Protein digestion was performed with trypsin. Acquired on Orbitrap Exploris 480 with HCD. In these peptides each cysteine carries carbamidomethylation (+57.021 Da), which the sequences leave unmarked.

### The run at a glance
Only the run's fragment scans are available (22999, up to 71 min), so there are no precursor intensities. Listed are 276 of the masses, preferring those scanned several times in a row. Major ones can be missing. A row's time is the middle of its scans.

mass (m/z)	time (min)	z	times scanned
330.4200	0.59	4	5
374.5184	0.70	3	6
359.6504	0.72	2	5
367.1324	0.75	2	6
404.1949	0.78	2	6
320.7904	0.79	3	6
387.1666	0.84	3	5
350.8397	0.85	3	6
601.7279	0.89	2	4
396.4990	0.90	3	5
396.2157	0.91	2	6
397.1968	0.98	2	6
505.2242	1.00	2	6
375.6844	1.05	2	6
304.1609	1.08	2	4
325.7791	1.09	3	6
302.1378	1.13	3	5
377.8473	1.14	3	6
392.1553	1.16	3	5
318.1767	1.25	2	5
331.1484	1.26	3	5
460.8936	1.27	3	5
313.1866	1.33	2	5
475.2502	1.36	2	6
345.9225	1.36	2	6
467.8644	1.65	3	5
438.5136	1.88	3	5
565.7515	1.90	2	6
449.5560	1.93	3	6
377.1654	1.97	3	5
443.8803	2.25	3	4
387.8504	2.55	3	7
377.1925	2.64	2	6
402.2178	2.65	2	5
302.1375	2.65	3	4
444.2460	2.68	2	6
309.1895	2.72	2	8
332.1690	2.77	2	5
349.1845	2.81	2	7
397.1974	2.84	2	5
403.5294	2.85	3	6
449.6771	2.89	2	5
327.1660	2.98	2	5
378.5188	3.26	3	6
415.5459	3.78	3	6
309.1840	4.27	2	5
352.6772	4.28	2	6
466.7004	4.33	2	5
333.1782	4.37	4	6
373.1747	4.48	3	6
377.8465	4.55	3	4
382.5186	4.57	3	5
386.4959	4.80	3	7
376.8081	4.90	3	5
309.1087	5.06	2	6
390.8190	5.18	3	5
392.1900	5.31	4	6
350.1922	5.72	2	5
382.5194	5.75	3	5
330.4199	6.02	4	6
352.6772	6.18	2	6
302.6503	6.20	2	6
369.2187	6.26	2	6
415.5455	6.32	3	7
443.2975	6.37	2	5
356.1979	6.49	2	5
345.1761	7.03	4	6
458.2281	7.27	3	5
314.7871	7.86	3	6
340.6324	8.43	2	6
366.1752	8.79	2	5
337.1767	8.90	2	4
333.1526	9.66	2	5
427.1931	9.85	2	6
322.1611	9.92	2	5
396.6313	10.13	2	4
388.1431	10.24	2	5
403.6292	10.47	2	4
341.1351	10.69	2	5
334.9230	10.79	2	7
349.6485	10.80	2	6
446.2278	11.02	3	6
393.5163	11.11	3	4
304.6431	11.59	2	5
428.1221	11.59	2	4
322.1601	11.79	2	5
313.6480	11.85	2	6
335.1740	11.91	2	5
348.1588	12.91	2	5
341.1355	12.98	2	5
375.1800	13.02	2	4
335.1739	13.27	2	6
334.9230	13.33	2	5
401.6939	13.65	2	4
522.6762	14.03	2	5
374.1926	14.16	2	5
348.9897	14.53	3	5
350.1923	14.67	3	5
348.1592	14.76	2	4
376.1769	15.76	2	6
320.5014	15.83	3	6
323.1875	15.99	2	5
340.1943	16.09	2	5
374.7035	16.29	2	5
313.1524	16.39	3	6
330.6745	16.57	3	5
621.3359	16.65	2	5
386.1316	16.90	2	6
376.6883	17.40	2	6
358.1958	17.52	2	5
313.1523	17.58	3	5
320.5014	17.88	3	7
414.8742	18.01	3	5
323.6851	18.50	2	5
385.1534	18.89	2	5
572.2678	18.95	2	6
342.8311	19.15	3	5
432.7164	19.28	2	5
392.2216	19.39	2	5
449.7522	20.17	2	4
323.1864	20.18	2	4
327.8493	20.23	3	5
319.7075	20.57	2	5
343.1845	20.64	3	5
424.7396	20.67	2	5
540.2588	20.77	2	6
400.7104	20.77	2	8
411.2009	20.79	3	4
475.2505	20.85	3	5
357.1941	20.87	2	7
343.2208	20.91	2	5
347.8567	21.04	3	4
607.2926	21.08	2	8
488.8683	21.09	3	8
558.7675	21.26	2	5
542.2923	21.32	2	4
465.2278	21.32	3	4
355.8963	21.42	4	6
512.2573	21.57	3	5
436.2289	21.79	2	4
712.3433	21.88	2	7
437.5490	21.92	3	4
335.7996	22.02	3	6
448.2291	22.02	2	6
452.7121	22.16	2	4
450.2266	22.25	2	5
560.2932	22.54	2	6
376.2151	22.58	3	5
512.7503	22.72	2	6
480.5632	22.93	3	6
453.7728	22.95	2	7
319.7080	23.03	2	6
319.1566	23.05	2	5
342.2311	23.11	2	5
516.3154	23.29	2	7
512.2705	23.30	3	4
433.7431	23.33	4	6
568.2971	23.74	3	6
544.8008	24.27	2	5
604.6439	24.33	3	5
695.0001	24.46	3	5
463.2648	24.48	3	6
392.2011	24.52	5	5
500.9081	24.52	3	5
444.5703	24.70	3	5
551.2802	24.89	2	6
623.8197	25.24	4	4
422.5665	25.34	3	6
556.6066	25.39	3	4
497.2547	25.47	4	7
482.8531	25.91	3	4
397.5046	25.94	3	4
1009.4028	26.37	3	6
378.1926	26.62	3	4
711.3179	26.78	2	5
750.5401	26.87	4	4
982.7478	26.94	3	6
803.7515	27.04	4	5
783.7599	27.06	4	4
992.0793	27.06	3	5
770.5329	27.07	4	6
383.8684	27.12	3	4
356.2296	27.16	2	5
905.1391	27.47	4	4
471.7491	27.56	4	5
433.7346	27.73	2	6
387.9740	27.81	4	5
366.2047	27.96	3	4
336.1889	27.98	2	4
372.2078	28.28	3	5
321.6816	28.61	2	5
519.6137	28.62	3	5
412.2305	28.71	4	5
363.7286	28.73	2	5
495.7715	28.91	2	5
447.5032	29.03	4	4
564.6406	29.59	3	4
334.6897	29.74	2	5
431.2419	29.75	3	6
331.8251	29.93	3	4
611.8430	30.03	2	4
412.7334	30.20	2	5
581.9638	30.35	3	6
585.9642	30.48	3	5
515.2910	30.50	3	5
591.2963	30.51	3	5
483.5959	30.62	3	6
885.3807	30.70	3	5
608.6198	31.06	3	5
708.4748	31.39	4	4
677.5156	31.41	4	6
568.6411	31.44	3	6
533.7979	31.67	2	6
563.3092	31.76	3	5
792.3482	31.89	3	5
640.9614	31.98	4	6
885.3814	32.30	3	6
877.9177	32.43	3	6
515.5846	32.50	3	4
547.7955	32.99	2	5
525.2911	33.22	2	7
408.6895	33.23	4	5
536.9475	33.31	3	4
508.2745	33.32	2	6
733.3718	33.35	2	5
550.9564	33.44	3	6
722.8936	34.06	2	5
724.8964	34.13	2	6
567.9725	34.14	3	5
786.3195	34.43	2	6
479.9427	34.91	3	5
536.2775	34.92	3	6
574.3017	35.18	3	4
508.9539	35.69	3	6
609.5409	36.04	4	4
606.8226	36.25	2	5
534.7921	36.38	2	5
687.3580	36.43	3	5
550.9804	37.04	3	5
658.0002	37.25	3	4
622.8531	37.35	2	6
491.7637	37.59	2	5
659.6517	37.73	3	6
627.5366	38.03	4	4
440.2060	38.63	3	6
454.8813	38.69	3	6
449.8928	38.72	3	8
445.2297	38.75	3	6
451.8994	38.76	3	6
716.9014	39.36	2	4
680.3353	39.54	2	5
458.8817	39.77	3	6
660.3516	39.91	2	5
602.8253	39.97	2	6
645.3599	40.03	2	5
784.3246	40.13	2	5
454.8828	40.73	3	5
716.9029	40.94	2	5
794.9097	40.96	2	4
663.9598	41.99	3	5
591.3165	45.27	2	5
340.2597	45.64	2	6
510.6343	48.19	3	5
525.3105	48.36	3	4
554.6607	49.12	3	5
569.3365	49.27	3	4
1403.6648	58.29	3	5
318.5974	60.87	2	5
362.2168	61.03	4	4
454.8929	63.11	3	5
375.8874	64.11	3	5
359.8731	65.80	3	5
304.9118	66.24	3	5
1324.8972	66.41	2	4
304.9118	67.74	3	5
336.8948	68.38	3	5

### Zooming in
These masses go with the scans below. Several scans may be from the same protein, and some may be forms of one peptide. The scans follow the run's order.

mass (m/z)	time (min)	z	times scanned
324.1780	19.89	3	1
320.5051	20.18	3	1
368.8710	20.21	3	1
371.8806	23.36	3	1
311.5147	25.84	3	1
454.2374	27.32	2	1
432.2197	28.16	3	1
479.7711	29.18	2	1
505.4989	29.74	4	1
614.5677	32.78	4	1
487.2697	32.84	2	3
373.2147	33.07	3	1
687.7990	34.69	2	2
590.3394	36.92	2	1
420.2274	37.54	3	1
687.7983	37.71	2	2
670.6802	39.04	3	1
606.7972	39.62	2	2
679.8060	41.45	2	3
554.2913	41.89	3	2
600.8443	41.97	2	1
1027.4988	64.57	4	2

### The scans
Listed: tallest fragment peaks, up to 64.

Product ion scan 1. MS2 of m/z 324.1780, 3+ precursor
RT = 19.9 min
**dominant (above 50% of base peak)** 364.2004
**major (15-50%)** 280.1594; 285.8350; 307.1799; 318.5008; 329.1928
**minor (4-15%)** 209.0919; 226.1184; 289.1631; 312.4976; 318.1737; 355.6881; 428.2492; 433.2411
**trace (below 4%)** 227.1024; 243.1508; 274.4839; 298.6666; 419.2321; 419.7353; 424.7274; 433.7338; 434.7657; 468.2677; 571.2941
Matched peaks: 329.1928 y(3) +PGR, 243.1508 y(4)++ +R, 307.1799 y(5)++ +Q, 364.2004 y(6)++ +N, 428.2492 y(7)++ +K, 285.8350 y(7)+++, 468.2677 y(4)-NH3, 298.6666 y(5)-NH3++, 355.6881 y(6)-NH3++, 419.7353 y(7)-NH3++, 226.1184 b(2)-H2O, 227.1024 b(2)-NH3, 318.1737 prec-H2O+++, 318.5008 prec-NH3+++
First choice: DKNQRPGR 0.99

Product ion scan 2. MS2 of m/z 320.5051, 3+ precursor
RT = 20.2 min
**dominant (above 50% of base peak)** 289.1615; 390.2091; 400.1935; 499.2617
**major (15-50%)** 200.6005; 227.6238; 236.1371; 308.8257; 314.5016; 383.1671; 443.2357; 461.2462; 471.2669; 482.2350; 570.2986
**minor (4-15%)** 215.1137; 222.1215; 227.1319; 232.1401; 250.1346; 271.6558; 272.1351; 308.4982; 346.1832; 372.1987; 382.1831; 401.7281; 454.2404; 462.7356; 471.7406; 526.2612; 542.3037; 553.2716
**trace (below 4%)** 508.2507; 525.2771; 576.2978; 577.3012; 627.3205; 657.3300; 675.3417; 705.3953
Matched peaks: 232.1401 y(2) +GR, 289.1615 y(3) +G, 390.2091 y(4) +T, 461.2462 y(5) +A, 675.3417 y(7) +DV, 400.1935 b(3) +QRD, 200.6005 b(3)++, 499.2617 b(4) +V, 250.1346 b(4)++, 570.2986 b(5) +A, 215.1137 y(2)-NH3, 272.1351 y(3)-NH3, 443.2357 y(5)-H2O, 222.1215 y(5)-H2O++, 542.3037 y(6)-H2O, 271.6558 y(6)-H2O++, 657.3300 y(7)-H2O, 382.1831 b(3)-H2O, 383.1671 b(3)-NH3, 482.2350 b(4)-NH3, 553.2716 b(5)-NH3, 372.1987 a(3), 471.2669 a(4), 314.5016 prec-H2O+++
First choice: QRDVATGGR 0.99

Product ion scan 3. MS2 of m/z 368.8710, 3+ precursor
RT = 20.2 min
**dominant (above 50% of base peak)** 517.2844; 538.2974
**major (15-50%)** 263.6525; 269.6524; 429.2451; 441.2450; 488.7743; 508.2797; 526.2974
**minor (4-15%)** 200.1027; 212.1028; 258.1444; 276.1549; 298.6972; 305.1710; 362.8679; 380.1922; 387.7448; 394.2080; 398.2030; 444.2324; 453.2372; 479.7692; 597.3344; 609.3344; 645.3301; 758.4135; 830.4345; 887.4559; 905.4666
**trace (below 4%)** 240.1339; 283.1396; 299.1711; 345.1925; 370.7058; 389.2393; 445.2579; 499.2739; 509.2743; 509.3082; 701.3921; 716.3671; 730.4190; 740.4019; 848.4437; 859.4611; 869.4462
Matched peaks: 276.1549 y(2) +EK, 389.2393 y(3) +L, 387.7448 y(6)++ +RTK, 445.2579 y(7)++ +D, 488.7743 y(8)++ +S, 517.2844 y(9)++ +G, 345.1925 y(9)+++, 716.3671 b(7), 258.1444 y(2)-H2O, 479.7692 y(8)-H2O++, 508.2797 y(9)-H2O++, 362.8679 prec-H2O+++
First choice: AGSDRTKLEK 0.90

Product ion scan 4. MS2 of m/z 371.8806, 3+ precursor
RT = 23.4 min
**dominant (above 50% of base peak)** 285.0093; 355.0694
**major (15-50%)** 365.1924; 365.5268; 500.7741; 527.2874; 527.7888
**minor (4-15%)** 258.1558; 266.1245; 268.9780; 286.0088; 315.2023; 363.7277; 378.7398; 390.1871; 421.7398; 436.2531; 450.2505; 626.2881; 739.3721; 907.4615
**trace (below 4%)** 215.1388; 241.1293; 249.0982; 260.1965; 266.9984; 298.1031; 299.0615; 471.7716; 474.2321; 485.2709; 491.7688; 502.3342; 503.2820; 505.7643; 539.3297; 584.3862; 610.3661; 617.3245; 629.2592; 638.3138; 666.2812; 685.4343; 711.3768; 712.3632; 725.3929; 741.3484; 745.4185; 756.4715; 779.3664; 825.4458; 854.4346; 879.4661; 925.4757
Matched peaks: 260.1965 y(2) +IK, 503.2820 y(4) +EN, 617.3245 y(5) +N, 745.4185 y(6) +K, 421.7398 y(7)++ +P, 450.2505 y(8)++ +G, 500.7741 y(9)++ +T, 215.1388 b(2) +IT, 854.4346 b(8), 485.2709 y(4)-H2O, 825.4458 y(7)-NH3, 491.7688 y(9)-H2O++
First choice: ITGPKNENIK 0.99

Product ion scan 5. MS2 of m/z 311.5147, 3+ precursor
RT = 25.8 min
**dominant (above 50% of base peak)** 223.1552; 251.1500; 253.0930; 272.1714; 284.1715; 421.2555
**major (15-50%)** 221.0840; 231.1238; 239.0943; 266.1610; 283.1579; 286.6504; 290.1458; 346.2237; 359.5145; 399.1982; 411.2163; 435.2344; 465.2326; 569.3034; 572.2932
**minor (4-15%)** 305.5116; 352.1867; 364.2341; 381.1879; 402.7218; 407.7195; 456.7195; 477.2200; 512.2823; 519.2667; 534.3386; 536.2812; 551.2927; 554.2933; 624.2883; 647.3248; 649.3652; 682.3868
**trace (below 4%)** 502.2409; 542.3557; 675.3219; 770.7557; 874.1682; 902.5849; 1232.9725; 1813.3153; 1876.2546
Matched peaks: 284.1715 y(2) +HK, 399.1982 y(3) +D, 512.2823 y(4) +L, 569.3034 y(5) +G, 682.3868 y(6) +L, 251.1500 b(2) +HI, 364.2341 b(3) +L, 421.2555 b(4) +G, 534.3386 b(5) +L, 649.3652 b(6) +D, 266.1610 y(2)-H2O, 381.1879 y(3)-H2O, 551.2927 y(5)-H2O, 346.2237 b(3)-H2O, 223.1552 a(2), 305.5116 prec-H2O+++, 253.0930 int DH
First choice: HILGLDHK 0.99

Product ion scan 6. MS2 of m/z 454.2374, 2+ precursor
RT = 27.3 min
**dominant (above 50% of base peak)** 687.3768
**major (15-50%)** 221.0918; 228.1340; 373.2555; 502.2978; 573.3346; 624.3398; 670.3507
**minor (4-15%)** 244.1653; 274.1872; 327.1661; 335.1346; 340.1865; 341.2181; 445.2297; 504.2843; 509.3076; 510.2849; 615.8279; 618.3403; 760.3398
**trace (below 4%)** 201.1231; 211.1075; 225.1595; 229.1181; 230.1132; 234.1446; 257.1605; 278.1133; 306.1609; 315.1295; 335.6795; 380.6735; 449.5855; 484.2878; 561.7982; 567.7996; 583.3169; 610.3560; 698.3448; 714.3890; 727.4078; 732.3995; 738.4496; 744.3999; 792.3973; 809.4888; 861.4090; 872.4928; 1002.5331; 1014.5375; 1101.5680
Matched peaks: 274.1872 y(2) +VR, 373.2555 y(3) +V, 502.2978 y(4) +E, 573.3346 y(5) +A, 687.3768 y(6) +N, 221.0918 b(2) +GY, 335.1346 b(3) +N, 257.1605 y(2)-NH3, 484.2878 y(4)-H2O, 670.3507 y(6)-NH3, 335.6795 y(6)-NH3++, 445.2297 prec-H2O++, 201.1231 int EV-CO, 211.1075 int EV-H2O, 229.1181 int EV, 278.1133 int YN, 315.1295 int NAE
First choice: GYNAEVVR 0.99

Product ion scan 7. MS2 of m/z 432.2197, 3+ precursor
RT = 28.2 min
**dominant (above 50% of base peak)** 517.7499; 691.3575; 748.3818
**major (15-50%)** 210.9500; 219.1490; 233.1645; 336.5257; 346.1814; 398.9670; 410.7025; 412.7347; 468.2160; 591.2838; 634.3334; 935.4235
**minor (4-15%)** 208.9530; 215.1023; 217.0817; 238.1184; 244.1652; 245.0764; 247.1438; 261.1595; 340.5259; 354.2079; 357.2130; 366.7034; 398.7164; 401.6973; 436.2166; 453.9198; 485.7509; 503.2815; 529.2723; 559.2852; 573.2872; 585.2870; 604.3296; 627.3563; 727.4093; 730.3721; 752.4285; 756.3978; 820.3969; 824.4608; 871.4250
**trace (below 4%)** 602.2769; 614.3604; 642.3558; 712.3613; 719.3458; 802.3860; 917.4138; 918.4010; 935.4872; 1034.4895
Matched peaks: 634.3334 y(5), 691.3575 y(6) +G, 346.1814 y(6)++, 820.3969 y(7) +E, 410.7025 y(7)++, 935.4235 y(8) +D, 468.2160 y(8)++, 1034.4895 y(9) +V, 517.7499 y(9)++, 591.2838 y(10)++ +F, 261.1595 b(2) +IF, 627.3563 y(6)-CH4SO, 756.3978 y(7)-CH4SO, 802.3860 y(7)-H2O, 401.6973 y(7)-H2O++, 871.4250 y(8)-CH4SO, 917.4138 y(8)-H2O, 918.4010 y(8)-NH3, 436.2166 y(8)-CH4SO++, 485.7509 y(9)-CH4SO++, 559.2852 y(10)-CH4SO++, 233.1645 a(2), 215.1023 int VD, 217.0817 int DE-CO, 219.1490 int FV-CO, 245.0764 int DE, 247.1438 int FV
First choice: IFVDEGPSM(+15.99)KR 0.99

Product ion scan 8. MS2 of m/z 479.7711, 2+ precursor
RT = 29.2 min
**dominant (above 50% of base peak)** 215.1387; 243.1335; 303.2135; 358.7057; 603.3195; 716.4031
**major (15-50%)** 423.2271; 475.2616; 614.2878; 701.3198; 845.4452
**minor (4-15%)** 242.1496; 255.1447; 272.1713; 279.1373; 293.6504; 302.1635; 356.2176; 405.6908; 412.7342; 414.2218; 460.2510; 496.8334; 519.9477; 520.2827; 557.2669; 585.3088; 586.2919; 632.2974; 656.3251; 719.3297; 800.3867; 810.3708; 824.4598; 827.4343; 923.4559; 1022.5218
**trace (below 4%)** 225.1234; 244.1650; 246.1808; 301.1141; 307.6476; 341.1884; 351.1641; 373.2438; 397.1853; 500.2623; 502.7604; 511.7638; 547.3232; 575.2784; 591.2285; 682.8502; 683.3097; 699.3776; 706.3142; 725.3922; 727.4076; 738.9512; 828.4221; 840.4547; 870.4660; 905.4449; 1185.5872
Matched peaks: 303.2135 y(2) +KR, 475.2616 y(4) +GD, 603.3195 y(5) +Q, 302.1635 y(5)++, 716.4031 y(6) +I, 358.7057 y(6)++, 845.4452 y(7) +E, 423.2271 y(7)++, 243.1335 b(2) +IE, 356.2176 b(3) +I, 656.3251 b(6) +QGD, 585.3088 y(5)-H2O, 586.2919 y(5)-NH3, 293.6504 y(5)-NH3++, 699.3776 y(6)-NH3, 827.4343 y(7)-H2O, 828.4221 y(7)-NH3, 414.2218 y(7)-H2O++, 225.1234 b(2)-H2O, 215.1387 a(2), 242.1496 int IQ, 301.1141 int QGD
First choice: IEIQGDKR 0.99

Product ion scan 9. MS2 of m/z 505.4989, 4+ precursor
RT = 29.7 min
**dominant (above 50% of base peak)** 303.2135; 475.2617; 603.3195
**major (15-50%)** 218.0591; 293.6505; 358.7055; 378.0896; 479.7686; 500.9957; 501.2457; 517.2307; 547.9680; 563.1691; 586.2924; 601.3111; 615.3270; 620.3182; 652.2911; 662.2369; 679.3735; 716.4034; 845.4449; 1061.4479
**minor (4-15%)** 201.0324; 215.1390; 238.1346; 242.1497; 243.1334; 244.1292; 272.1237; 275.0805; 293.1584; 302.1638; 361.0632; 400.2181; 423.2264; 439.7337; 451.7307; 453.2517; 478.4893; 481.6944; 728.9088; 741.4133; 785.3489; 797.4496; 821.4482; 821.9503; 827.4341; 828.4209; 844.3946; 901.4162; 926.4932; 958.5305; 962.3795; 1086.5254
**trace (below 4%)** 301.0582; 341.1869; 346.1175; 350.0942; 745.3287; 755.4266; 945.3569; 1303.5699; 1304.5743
Compared with scan 8, the neutral mass is about 1060.44 Da heavier. Recurring here: scan 8's y(2), y(4), y(5), y(5)++, y(6), y(6)++, y(7) and y(7)++. Moved by the same mass: scan 8's b(2) to 1303.5699 (b(13) here).
Matched peaks: 303.2135 y(2) +KR, 475.2617 y(4) +GD, 238.1346 y(4)++, 603.3195 y(5) +Q, 302.1638 y(5)++, 716.4034 y(6) +I, 358.7055 y(6)++, 845.4449 y(7) +E, 423.2264 y(7)++, 958.5305 y(8) +I, 479.7686 y(8)++, 615.3270 y(11)++ +DGV, 679.3735 y(12)++ +K, 453.2517 y(12)+++, 728.9088 y(13)++ +V, 821.4482 y(16)++ +GGA, 547.9680 y(16)+++, 601.3111 y(17)+++ +C, 620.3182 y(18)+++ +G, 218.0591 b(2) +CG, 378.0896 b(3) +C, 563.1691 b(6) +GGA, 662.2369 b(7) +V, 962.3795 b(10) +KDG, 481.6944 b(10)++, 1061.4479 b(11) +V, 1303.5699 b(13) +IE, 652.2911 b(13)++, 586.2924 y(5)-NH3, 293.1584 y(5)-H2O++, 293.6505 y(5)-NH3++, 827.4341 y(7)-H2O, 828.4209 y(7)-NH3, 755.4266 y(14)-H2O++, 945.3569 b(10)-NH3, 350.0942 a(3), 500.9957 prec-H2O++++, 501.2457 prec-NH3++++, 215.1390 int IE-CO, 242.1497 int IQ, 243.1334 int IE, 244.1292 int KD, 272.1237 int DGV, 275.0805 int GCG, 346.1175 int CGGA, 400.2181 int VKDG, 821.9503 y(16)++ isotope, 1304.5743 b(13) isotope
First choice: CGCGGAVKDGVIEIQGDKR 0.99

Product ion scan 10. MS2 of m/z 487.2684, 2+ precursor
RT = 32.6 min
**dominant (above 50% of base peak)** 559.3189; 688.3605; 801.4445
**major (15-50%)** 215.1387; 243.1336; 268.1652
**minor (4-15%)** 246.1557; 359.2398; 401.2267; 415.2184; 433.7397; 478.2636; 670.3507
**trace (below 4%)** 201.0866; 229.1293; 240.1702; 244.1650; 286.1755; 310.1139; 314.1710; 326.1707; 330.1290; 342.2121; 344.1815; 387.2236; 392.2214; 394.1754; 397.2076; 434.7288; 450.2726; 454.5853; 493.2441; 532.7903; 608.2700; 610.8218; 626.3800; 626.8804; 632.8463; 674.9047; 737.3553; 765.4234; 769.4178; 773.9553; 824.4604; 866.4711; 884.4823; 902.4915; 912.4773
Matched peaks: 246.1557 y(2) +AR, 359.2398 y(3) +I, 559.3189 y(5) +AE, 688.3605 y(6) +E, 801.4445 y(7) +L, 401.2267 y(7)++, 902.4915 y(8) +T, 286.1755 b(3) +ATL, 415.2184 b(4) +E, 229.1293 y(2)-NH3, 342.2121 y(3)-NH3, 670.3507 y(6)-H2O, 392.2214 y(7)-H2O++, 884.4823 y(8)-H2O, 268.1652 b(3)-H2O, 397.2076 b(4)-H2O, 387.2236 a(4), 478.2636 prec-H2O++, 201.0866 int EA, 215.1387 int TL, 243.1336 int LE, 314.1710 int LEA, 326.1707 int TLE-H2O, 330.1290 int EAE, 344.1815 int TLE
First choice: ATLEAEIAR 0.99

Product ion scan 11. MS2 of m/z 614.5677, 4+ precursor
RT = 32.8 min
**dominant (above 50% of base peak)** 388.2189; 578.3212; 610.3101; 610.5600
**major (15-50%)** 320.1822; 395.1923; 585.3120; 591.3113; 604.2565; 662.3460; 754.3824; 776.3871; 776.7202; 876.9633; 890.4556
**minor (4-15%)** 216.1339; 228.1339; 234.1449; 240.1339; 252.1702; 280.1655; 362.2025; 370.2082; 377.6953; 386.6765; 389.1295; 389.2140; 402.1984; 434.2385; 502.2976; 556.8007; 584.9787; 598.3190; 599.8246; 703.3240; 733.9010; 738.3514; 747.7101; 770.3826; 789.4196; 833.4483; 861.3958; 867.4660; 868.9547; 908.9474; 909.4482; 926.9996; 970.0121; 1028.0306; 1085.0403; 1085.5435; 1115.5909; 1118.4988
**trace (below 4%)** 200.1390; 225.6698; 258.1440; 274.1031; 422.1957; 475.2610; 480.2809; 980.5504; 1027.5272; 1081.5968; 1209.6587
Matched peaks: 389.2140 y(3) +NQK, 502.2976 y(4) +L, 320.1822 y(5)++ +H, 754.3824 y(6) +D, 377.6953 y(6)++, 867.4660 y(7) +I, 434.2385 y(7)++, 980.5504 y(8) +L, 1081.5968 y(9) +T, 1209.6587 y(10) +Q, 733.9010 y(12)++ +EK, 833.4483 y(14)++ +AQ, 876.9633 y(15)++ +S, 584.9787 y(15)+++, 970.0121 y(17)++ +SV, 1027.5272 y(18)++ +D, 1085.0403 y(19)++ +D, 776.3871 y(21)+++ +SA, 216.1339 b(2) +KS, 402.1984 b(4) +AD, 604.2565 b(6) +DS, 703.3240 b(7) +V, 861.3958 b(9) +SA, 1118.4988 b(11) +QE, 738.3514 b(14)++ +KQT, 908.9474 b(17)++ +LID, 770.3826 b(21)+++, 258.1440 y(2)-NH3, 789.4196 y(13)-NH3++, 386.6765 b(8)-H2O++, 422.1957 b(9)-H2O++, 610.3101 prec-NH3++++, 200.1390 int LN-CO, 228.1339 int LN, 274.1031 int SAD, 389.1295 int SADD, 585.3120 y(15)+++ isotope, 610.5600 prec-NH3++++ isotope, 776.7202 y(21)+++ isotope, 909.4482 b(17)++ isotope, 1028.0306 y(18)++ isotope, 1085.5435 y(19)++ isotope
First choice: KSADDSVSAQEKQTLIDHLNQK 0.99

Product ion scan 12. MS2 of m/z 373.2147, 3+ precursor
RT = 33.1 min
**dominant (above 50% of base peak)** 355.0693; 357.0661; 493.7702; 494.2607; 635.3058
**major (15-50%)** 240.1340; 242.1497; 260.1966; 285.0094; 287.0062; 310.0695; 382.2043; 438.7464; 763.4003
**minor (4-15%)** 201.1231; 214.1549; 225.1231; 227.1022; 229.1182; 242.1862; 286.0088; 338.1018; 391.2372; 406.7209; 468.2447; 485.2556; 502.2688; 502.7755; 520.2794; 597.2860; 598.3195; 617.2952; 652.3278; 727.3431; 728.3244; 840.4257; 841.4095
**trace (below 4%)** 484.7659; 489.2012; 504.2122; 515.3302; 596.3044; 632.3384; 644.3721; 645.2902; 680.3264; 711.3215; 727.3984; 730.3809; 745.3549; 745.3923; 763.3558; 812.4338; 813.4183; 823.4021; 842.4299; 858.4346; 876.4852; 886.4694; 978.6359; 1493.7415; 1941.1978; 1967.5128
Matched peaks: 260.1966 y(2) +LK, 391.2372 y(3) +M, 520.2794 y(4) +E, 635.3058 y(5) +D, 763.4003 y(6) +K, 382.2043 y(6)++, 876.4852 y(7) +L, 438.7464 y(7)++, 502.7755 y(8)++ +Q, 242.1497 b(2) +LQ, 727.3984 b(6), 858.4346 b(7) +M, 242.1862 y(2)-H2O, 502.2688 y(4)-H2O, 617.2952 y(5)-H2O, 745.3923 y(6)-H2O, 493.7702 y(8)-H2O++, 494.2607 y(8)-NH3++, 225.1231 b(2)-NH3, 840.4257 b(7)-H2O, 841.4095 b(7)-NH3, 214.1549 a(2), 489.2012 int DEML, 504.2122 int KDEM
First choice: LQLKDEMLK 0.99

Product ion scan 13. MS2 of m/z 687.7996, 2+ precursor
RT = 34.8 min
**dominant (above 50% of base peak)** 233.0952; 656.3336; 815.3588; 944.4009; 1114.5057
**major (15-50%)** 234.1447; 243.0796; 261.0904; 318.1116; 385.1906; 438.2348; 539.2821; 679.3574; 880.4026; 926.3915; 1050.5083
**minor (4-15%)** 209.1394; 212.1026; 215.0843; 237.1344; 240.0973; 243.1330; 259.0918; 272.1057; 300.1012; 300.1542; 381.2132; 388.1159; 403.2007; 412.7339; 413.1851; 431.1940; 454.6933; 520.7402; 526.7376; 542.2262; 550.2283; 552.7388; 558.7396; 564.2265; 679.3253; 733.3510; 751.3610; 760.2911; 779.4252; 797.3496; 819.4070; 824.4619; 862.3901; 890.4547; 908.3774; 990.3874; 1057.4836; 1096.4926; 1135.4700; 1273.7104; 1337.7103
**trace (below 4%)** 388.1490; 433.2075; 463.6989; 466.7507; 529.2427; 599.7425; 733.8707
Matched peaks: 234.1447 y(2) +SK, 381.2132 y(3) +F, 438.2348 y(4) +G, 539.2821 y(5) +T, 815.3588 y(7) +EM(+15.99), 944.4009 y(8) +Q(+0.98), 1057.4836 y(9) +L, 529.2427 y(9)++, 1114.5057 y(10) +G, 261.0904 b(2) +EM, 318.1116 b(3) +G, 431.1940 b(4) +L, 751.3610 y(7)-CH4SO, 797.3496 y(7)-H2O, 880.4026 y(8)-CH4SO, 926.3915 y(8)-H2O, 463.6989 y(8)-H2O++, 1050.5083 y(10)-CH4SO, 1096.4926 y(10)-H2O, 243.0796 b(2)-H2O, 300.1012 b(3)-H2O, 413.1851 b(4)-H2O, 542.2262 b(5)-H2O, 233.0952 a(2), 403.2007 a(4), 243.1330 int LQ(+0.98), 259.0918 int Q(+0.98)E, 300.1542 int GLQ(+0.98)
First choice: EMGLQ(+0.98)EM(+15.99)TGFSK 0.99

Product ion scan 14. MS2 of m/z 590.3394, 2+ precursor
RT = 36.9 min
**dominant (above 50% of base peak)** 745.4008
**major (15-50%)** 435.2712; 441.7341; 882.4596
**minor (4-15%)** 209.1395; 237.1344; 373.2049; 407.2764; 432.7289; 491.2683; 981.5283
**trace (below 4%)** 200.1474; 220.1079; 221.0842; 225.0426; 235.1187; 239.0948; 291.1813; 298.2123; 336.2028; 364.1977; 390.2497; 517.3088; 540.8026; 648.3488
Matched peaks: 517.3088 y(5), 648.3488 y(6) +M, 745.4008 y(7) +P, 373.2049 y(7)++, 882.4596 y(8) +H, 441.7341 y(8)++, 981.5283 y(9) +V, 491.2683 y(9)++, 540.8026 y(10)++ +V, 298.2123 b(3) +VVV, 435.2712 b(4) +H, 364.1977 y(7)-H2O++, 432.7289 y(8)-H2O++, 407.2764 a(4), 209.1395 int VH-CO, 235.1187 int HP, 237.1344 int VH, 336.2028 int VVH
First choice: VVVHPMTALGR 0.99

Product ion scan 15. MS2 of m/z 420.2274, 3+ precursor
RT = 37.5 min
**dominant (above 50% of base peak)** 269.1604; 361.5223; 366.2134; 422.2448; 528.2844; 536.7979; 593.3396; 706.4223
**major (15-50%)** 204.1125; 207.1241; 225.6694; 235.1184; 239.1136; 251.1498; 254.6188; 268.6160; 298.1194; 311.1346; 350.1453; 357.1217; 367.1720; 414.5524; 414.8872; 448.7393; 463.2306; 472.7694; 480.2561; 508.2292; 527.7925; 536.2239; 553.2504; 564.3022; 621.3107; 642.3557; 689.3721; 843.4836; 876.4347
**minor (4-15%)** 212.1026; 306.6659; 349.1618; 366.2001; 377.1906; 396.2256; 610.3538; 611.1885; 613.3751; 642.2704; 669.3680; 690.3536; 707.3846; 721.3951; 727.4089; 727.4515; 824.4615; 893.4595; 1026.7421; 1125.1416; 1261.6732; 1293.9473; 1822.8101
Matched peaks: 269.1604 y(2) +HI, 366.2134 y(3) +P, 480.2561 y(4) +N, 593.3396 y(5) +I, 706.4223 y(6) +L, 843.4836 y(7) +H, 422.2448 y(7)++, 472.7694 y(8)++ +T, 536.7979 y(9)++ +Q, 553.2504 b(4), 893.4595 b(7) +LIN, 251.1498 y(2)-H2O, 463.2306 y(4)-NH3, 527.7925 y(9)-H2O++, 528.2844 y(9)-NH3++, 298.1194 b(2)-NH3, 536.2239 b(4)-NH3, 268.6160 b(4)-NH3++, 876.4347 b(7)-NH3, 414.5524 prec-NH3+++, 207.1241 int PH-CO, 212.1026 int NP, 235.1184 int PH, 239.1136 int TH, 349.1618 int NPH, 367.1720 int QTH, 414.8872 prec-NH3+++ isotope
First choice: WQTHLINPHI 0.99

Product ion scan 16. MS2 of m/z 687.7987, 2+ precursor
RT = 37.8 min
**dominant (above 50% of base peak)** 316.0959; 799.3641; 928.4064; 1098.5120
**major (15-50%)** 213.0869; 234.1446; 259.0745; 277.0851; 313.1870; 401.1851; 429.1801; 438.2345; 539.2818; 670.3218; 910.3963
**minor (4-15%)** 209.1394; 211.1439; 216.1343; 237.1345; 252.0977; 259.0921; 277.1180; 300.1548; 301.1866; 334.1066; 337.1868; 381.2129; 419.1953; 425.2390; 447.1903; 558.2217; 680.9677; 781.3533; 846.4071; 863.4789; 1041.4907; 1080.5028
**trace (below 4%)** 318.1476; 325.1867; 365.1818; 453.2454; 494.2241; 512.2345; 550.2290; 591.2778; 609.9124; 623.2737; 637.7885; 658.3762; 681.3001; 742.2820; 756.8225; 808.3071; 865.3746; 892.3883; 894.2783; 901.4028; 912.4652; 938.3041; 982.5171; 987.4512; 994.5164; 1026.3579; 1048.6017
The same precursor as scan 13, but 3 min later. A modification may sit on another residue here, which would move the fragments between the two sites. Shared peaks include scan 13's y(2), y(3), y(4) and y(5).
Matched peaks: 234.1446 y(2) +SK, 381.2129 y(3) +F, 438.2345 y(4) +G, 539.2818 y(5) +T, 670.3218 y(6) +M, 799.3641 y(7) +E, 928.4064 y(8) +Q(+0.98), 1041.4907 y(9) +L, 1098.5120 y(10) +G, 623.2737 y(11)++ +M(+15.99), 277.0851 b(2) +EM(+15.99), 334.1066 b(3) +G, 447.1903 b(4) +L, 216.1343 y(2)-H2O, 781.3533 y(7)-H2O, 910.3963 y(8)-H2O, 1080.5028 y(10)-H2O, 591.2778 y(11)-CH4SO++, 213.0869 b(2)-CH4SO, 259.0745 b(2)-H2O, 316.0959 b(3)-H2O, 429.1801 b(4)-H2O, 512.2345 b(5)-CH4SO, 558.2217 b(5)-H2O, 419.1953 a(4), 259.0921 int Q(+0.98)E, 300.1548 int GLQ(+0.98), 318.1476 int M(+15.99)GL
First choice: EM(+15.99)GLQ(+0.98)EMTGFSK 0.99

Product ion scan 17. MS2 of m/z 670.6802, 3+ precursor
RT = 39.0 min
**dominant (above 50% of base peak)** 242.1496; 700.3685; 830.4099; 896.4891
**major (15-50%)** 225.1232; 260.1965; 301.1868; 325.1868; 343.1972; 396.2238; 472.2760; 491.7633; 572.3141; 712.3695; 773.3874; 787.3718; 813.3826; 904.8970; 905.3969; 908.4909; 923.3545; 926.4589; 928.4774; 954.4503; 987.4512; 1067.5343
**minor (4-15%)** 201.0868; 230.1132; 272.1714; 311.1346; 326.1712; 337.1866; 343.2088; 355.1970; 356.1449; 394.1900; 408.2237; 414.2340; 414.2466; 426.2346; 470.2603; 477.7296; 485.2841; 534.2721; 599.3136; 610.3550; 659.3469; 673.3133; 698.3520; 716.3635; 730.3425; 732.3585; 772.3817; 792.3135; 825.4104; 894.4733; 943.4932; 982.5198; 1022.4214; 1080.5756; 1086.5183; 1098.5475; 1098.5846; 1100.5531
Matched peaks: 272.1714 y(2) +PR, 343.2088 y(3) +A, 414.2466 y(4) +A, 485.2841 y(5) +A, 572.3141 y(6) +S, 659.3469 y(7) +S, 773.3874 y(8) +N, 830.4099 y(9) +G, 943.4932 y(10) +L, 599.3136 b(6), 825.4104 b(8) +PE, 954.4503 b(9) +E, 477.7296 b(9)++, 1067.5343 b(10) +L, 534.2721 b(10)++, 813.3826 y(9)-NH3, 926.4589 a(9), 230.1132 int SAA, 325.1868 int INP, 356.1449 int PEE
First choice: KADGINPEELLGNSSAAAPR 0.99

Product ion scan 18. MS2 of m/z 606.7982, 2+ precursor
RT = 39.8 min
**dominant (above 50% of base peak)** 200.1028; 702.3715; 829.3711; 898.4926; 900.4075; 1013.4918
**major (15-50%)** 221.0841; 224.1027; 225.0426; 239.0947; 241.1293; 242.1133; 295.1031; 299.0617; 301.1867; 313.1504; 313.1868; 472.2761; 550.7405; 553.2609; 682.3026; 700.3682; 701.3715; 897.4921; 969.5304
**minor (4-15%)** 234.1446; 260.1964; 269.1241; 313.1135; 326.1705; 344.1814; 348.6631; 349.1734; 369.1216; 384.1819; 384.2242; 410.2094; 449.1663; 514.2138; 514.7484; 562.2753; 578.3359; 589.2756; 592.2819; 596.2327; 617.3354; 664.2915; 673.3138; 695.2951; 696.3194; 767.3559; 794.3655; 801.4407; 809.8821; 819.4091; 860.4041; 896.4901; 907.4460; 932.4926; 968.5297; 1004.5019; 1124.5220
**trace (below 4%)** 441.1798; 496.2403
Matched peaks: 234.1446 y(2) +SK, 349.1734 y(3) +D, 496.2403 y(4) +F, 553.2609 y(5) +G, 682.3026 y(6) +E, 829.3711 y(7) +F, 900.4075 y(8) +A, 1013.4918 y(9) +L, 200.1028 b(2) +AQ, 313.1868 b(3) +L, 384.2242 b(4) +A, 664.2915 y(6)-H2O, 1124.5220 y(10)-NH3, 562.2753 y(10)-H2O++, 449.1663 int EGFD
First choice: AQLAFEGFDSK 0.99

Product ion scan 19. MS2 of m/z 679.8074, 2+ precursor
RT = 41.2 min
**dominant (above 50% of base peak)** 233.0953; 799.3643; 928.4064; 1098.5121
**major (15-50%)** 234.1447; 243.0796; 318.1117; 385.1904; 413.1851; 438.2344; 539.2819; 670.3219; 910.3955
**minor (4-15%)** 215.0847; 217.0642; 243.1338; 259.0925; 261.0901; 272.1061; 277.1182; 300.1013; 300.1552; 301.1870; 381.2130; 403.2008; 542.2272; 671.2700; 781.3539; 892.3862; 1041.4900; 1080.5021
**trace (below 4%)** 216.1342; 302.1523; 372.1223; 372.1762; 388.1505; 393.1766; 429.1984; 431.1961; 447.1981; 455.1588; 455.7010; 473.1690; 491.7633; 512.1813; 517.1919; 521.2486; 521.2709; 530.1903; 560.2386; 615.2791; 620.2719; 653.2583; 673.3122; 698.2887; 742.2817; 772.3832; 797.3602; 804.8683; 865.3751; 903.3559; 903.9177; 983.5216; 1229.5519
Relative to scan 16, the neutral mass is about 15.98 Da lighter. Shared peaks include scan 16's y(3), y(4), y(5), y(6), y(7), y(8), y(9) and y(10). Moved by the same mass, divided by the ion's charge: that scan's y(11)++ to 615.2791.
Matched peaks: 234.1447 y(2) +SK, 381.2130 y(3) +F, 438.2344 y(4) +G, 539.2819 y(5) +T, 670.3219 y(6) +M, 799.3643 y(7) +E, 928.4064 y(8) +Q(+0.98), 1041.4900 y(9) +L, 521.2486 y(9)++, 1098.5121 y(10) +G, 1229.5519 y(11) +M, 615.2791 y(11)++, 261.0901 b(2) +EM, 318.1117 b(3) +G, 431.1961 b(4) +L, 560.2386 b(5) +Q(+0.98), 216.1342 y(2)-H2O, 521.2709 y(5)-H2O, 781.3539 y(7)-H2O, 910.3955 y(8)-H2O, 455.7010 y(8)-H2O++, 1080.5021 y(10)-H2O, 243.0796 b(2)-H2O, 300.1013 b(3)-H2O, 413.1851 b(4)-H2O, 542.2272 b(5)-H2O, 671.2700 b(6)-H2O, 903.3559 b(8)-H2O, 233.0953 a(2), 403.2008 a(4), 243.1338 int LQ(+0.98), 259.0925 int Q(+0.98)E, 300.1552 int GLQ(+0.98), 302.1523 int MGL, 372.1762 int LQ(+0.98)E, 393.1766 int TGFS, 429.1984 int GLQ(+0.98)E
First choice: EMGLQ(+0.98)EMTGFSK 0.90

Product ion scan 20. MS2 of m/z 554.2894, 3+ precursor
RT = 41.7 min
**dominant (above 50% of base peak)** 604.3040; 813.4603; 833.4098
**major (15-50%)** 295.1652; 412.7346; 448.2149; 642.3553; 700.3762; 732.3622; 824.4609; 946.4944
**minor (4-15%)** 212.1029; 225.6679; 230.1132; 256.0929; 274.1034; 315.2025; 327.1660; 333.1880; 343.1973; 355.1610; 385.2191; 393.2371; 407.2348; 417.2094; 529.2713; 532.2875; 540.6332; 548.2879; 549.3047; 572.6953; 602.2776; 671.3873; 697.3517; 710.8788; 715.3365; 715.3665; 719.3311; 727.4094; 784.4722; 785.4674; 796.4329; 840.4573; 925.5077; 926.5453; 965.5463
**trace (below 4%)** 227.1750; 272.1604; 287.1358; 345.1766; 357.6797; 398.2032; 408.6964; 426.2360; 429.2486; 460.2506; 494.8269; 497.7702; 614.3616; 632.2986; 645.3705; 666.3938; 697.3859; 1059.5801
Matched peaks: 333.1880 y(3) +ASR, 448.2149 y(4) +D, 604.3040 y(6) +GV, 732.3622 y(7) +Q, 833.4098 y(8) +T, 417.2094 y(8)++, 946.4944 y(9) +I, 1059.5801 y(10) +L, 274.1034 b(3) +ADS, 602.2776 b(7), 715.3665 b(8) +L, 529.2713 y(5)-H2O, 715.3365 y(7)-NH3, 357.6797 y(7)-H2O++, 408.6964 y(8)-NH3++, 256.0929 b(3)-H2O, 355.1610 b(4)-H2O, 697.3517 b(8)-H2O, 548.2879 prec-H2O+++, 212.1029 int ASA-H2O, 230.1132 int ASA, 272.1604 int SAL, 287.1358 int TQG, 343.1973 int ITQ, 345.1766 int SVAS
First choice: ADSVASALITQGVDASR 0.99

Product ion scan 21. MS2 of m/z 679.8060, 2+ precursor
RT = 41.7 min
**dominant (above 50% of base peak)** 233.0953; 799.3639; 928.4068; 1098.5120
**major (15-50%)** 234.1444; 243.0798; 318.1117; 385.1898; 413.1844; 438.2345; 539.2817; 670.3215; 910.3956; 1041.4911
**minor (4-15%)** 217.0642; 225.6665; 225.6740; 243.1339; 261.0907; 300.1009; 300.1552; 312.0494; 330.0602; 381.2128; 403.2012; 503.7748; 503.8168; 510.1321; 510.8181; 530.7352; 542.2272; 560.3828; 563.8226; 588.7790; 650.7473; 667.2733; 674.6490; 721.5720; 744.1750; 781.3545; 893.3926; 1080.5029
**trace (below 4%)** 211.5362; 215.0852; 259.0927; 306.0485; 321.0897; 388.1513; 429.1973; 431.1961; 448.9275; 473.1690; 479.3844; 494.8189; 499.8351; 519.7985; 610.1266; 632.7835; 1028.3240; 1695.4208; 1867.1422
The same precursor as scan 19. The peaks in common include that scan's y(3), y(4), y(5), y(6), y(7), y(8), y(9) and y(10).
Matched peaks: 234.1444 y(2) +SK, 381.2128 y(3) +F, 438.2345 y(4) +G, 539.2817 y(5) +T, 670.3215 y(6) +M, 799.3639 y(7) +E, 928.4068 y(8) +Q(+0.98), 1041.4911 y(9) +L, 1098.5120 y(10) +G, 261.0907 b(2) +EM, 318.1117 b(3) +G, 431.1961 b(4) +L, 781.3545 y(7)-H2O, 910.3956 y(8)-H2O, 1080.5029 y(10)-H2O, 243.0798 b(2)-H2O, 300.1009 b(3)-H2O, 413.1844 b(4)-H2O, 542.2272 b(5)-H2O, 233.0953 a(2), 403.2012 a(4), 243.1339 int LQ(+0.98), 259.0927 int Q(+0.98)E, 300.1552 int GLQ(+0.98), 429.1973 int GLQ(+0.98)E
First choice: EMGLQ(+0.98)EMTGFSK 0.99

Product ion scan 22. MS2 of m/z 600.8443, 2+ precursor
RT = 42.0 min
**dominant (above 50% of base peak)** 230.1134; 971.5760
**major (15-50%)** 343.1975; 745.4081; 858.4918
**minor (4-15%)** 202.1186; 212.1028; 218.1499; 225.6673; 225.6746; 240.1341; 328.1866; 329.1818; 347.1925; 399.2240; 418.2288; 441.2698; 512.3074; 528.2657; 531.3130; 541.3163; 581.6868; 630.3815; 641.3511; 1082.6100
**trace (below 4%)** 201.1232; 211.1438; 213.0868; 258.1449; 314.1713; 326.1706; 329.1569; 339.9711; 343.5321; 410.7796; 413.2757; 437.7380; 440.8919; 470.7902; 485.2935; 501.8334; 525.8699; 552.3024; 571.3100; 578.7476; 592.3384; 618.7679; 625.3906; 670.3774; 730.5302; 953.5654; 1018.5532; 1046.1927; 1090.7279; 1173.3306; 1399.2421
Matched peaks: 218.1499 y(2) +KA, 347.1925 y(3) +E, 418.2288 y(4) +A, 531.3130 y(5) +I, 630.3815 y(6) +V, 745.4081 y(7) +D, 858.4918 y(8) +I, 971.5760 y(9) +L, 230.1134 b(2) +TQ, 343.1975 b(3) +L, 571.3100 b(5) +ID, 670.3774 b(6) +V, 201.1232 y(2)-NH3, 329.1818 y(3)-H2O, 953.5654 y(9)-H2O, 1082.6100 y(10)-NH3, 541.3163 y(10)-H2O++, 212.1028 b(2)-H2O, 213.0868 b(2)-NH3, 326.1706 b(3)-NH3, 202.1186 a(2), 240.1341 int EK-H2O, 258.1449 int EK, 314.1713 int IAE, 328.1866 int IDV, 399.2240 int DVIA, 441.2698 int LIDV
First choice: TQLIDVIAEKA 0.99

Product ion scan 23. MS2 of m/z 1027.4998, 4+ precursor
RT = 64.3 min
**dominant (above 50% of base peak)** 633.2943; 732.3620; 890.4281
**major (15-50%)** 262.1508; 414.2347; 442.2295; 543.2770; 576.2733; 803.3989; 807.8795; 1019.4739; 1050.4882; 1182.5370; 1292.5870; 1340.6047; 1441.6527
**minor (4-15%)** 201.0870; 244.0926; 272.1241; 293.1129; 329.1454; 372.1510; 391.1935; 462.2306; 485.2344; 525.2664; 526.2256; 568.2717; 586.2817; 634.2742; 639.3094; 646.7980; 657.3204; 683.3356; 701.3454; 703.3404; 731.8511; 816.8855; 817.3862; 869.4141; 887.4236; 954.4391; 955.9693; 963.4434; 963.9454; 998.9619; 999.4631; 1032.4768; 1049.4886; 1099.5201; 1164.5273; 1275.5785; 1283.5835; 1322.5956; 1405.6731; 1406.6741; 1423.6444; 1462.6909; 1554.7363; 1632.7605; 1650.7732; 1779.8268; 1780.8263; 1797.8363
Matched peaks: nothing assigned
First choice: none found

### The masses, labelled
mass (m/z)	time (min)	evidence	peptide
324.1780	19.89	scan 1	DKNQRPGR
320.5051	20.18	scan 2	QRDVATGGR
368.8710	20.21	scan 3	AGSDRTKLEK
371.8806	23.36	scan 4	ITGPKNENIK
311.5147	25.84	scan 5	HILGLDHK
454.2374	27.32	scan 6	GYNAEVVR
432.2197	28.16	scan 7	IFVDEGPSM(+15.99)KR
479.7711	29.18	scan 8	IEIQGDKR
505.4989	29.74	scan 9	CGCGGAVKDGVIEIQGDKR
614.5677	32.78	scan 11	KSADDSVSAQEKQTLIDHLNQK
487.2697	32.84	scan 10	ATLEAEIAR
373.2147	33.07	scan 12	LQLKDEMLK
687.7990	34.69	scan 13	EMGLQ(+0.98)EM(+15.99)TGFSK
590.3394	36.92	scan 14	VVVHPMTALGR
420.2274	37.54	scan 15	WQTHLINPHI
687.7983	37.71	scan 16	EM(+15.99)GLQ(+0.98)EMTGFSK
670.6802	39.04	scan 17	KADGINPEELLGNSSAAAPR
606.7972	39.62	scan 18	AQLAFEGFDSK
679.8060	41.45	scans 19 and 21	EMGLQ(+0.98)EMTGFSK
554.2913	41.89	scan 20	ADSVASALITQGVDASR
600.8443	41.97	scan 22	TQLIDVIAEKA
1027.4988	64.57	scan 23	unknown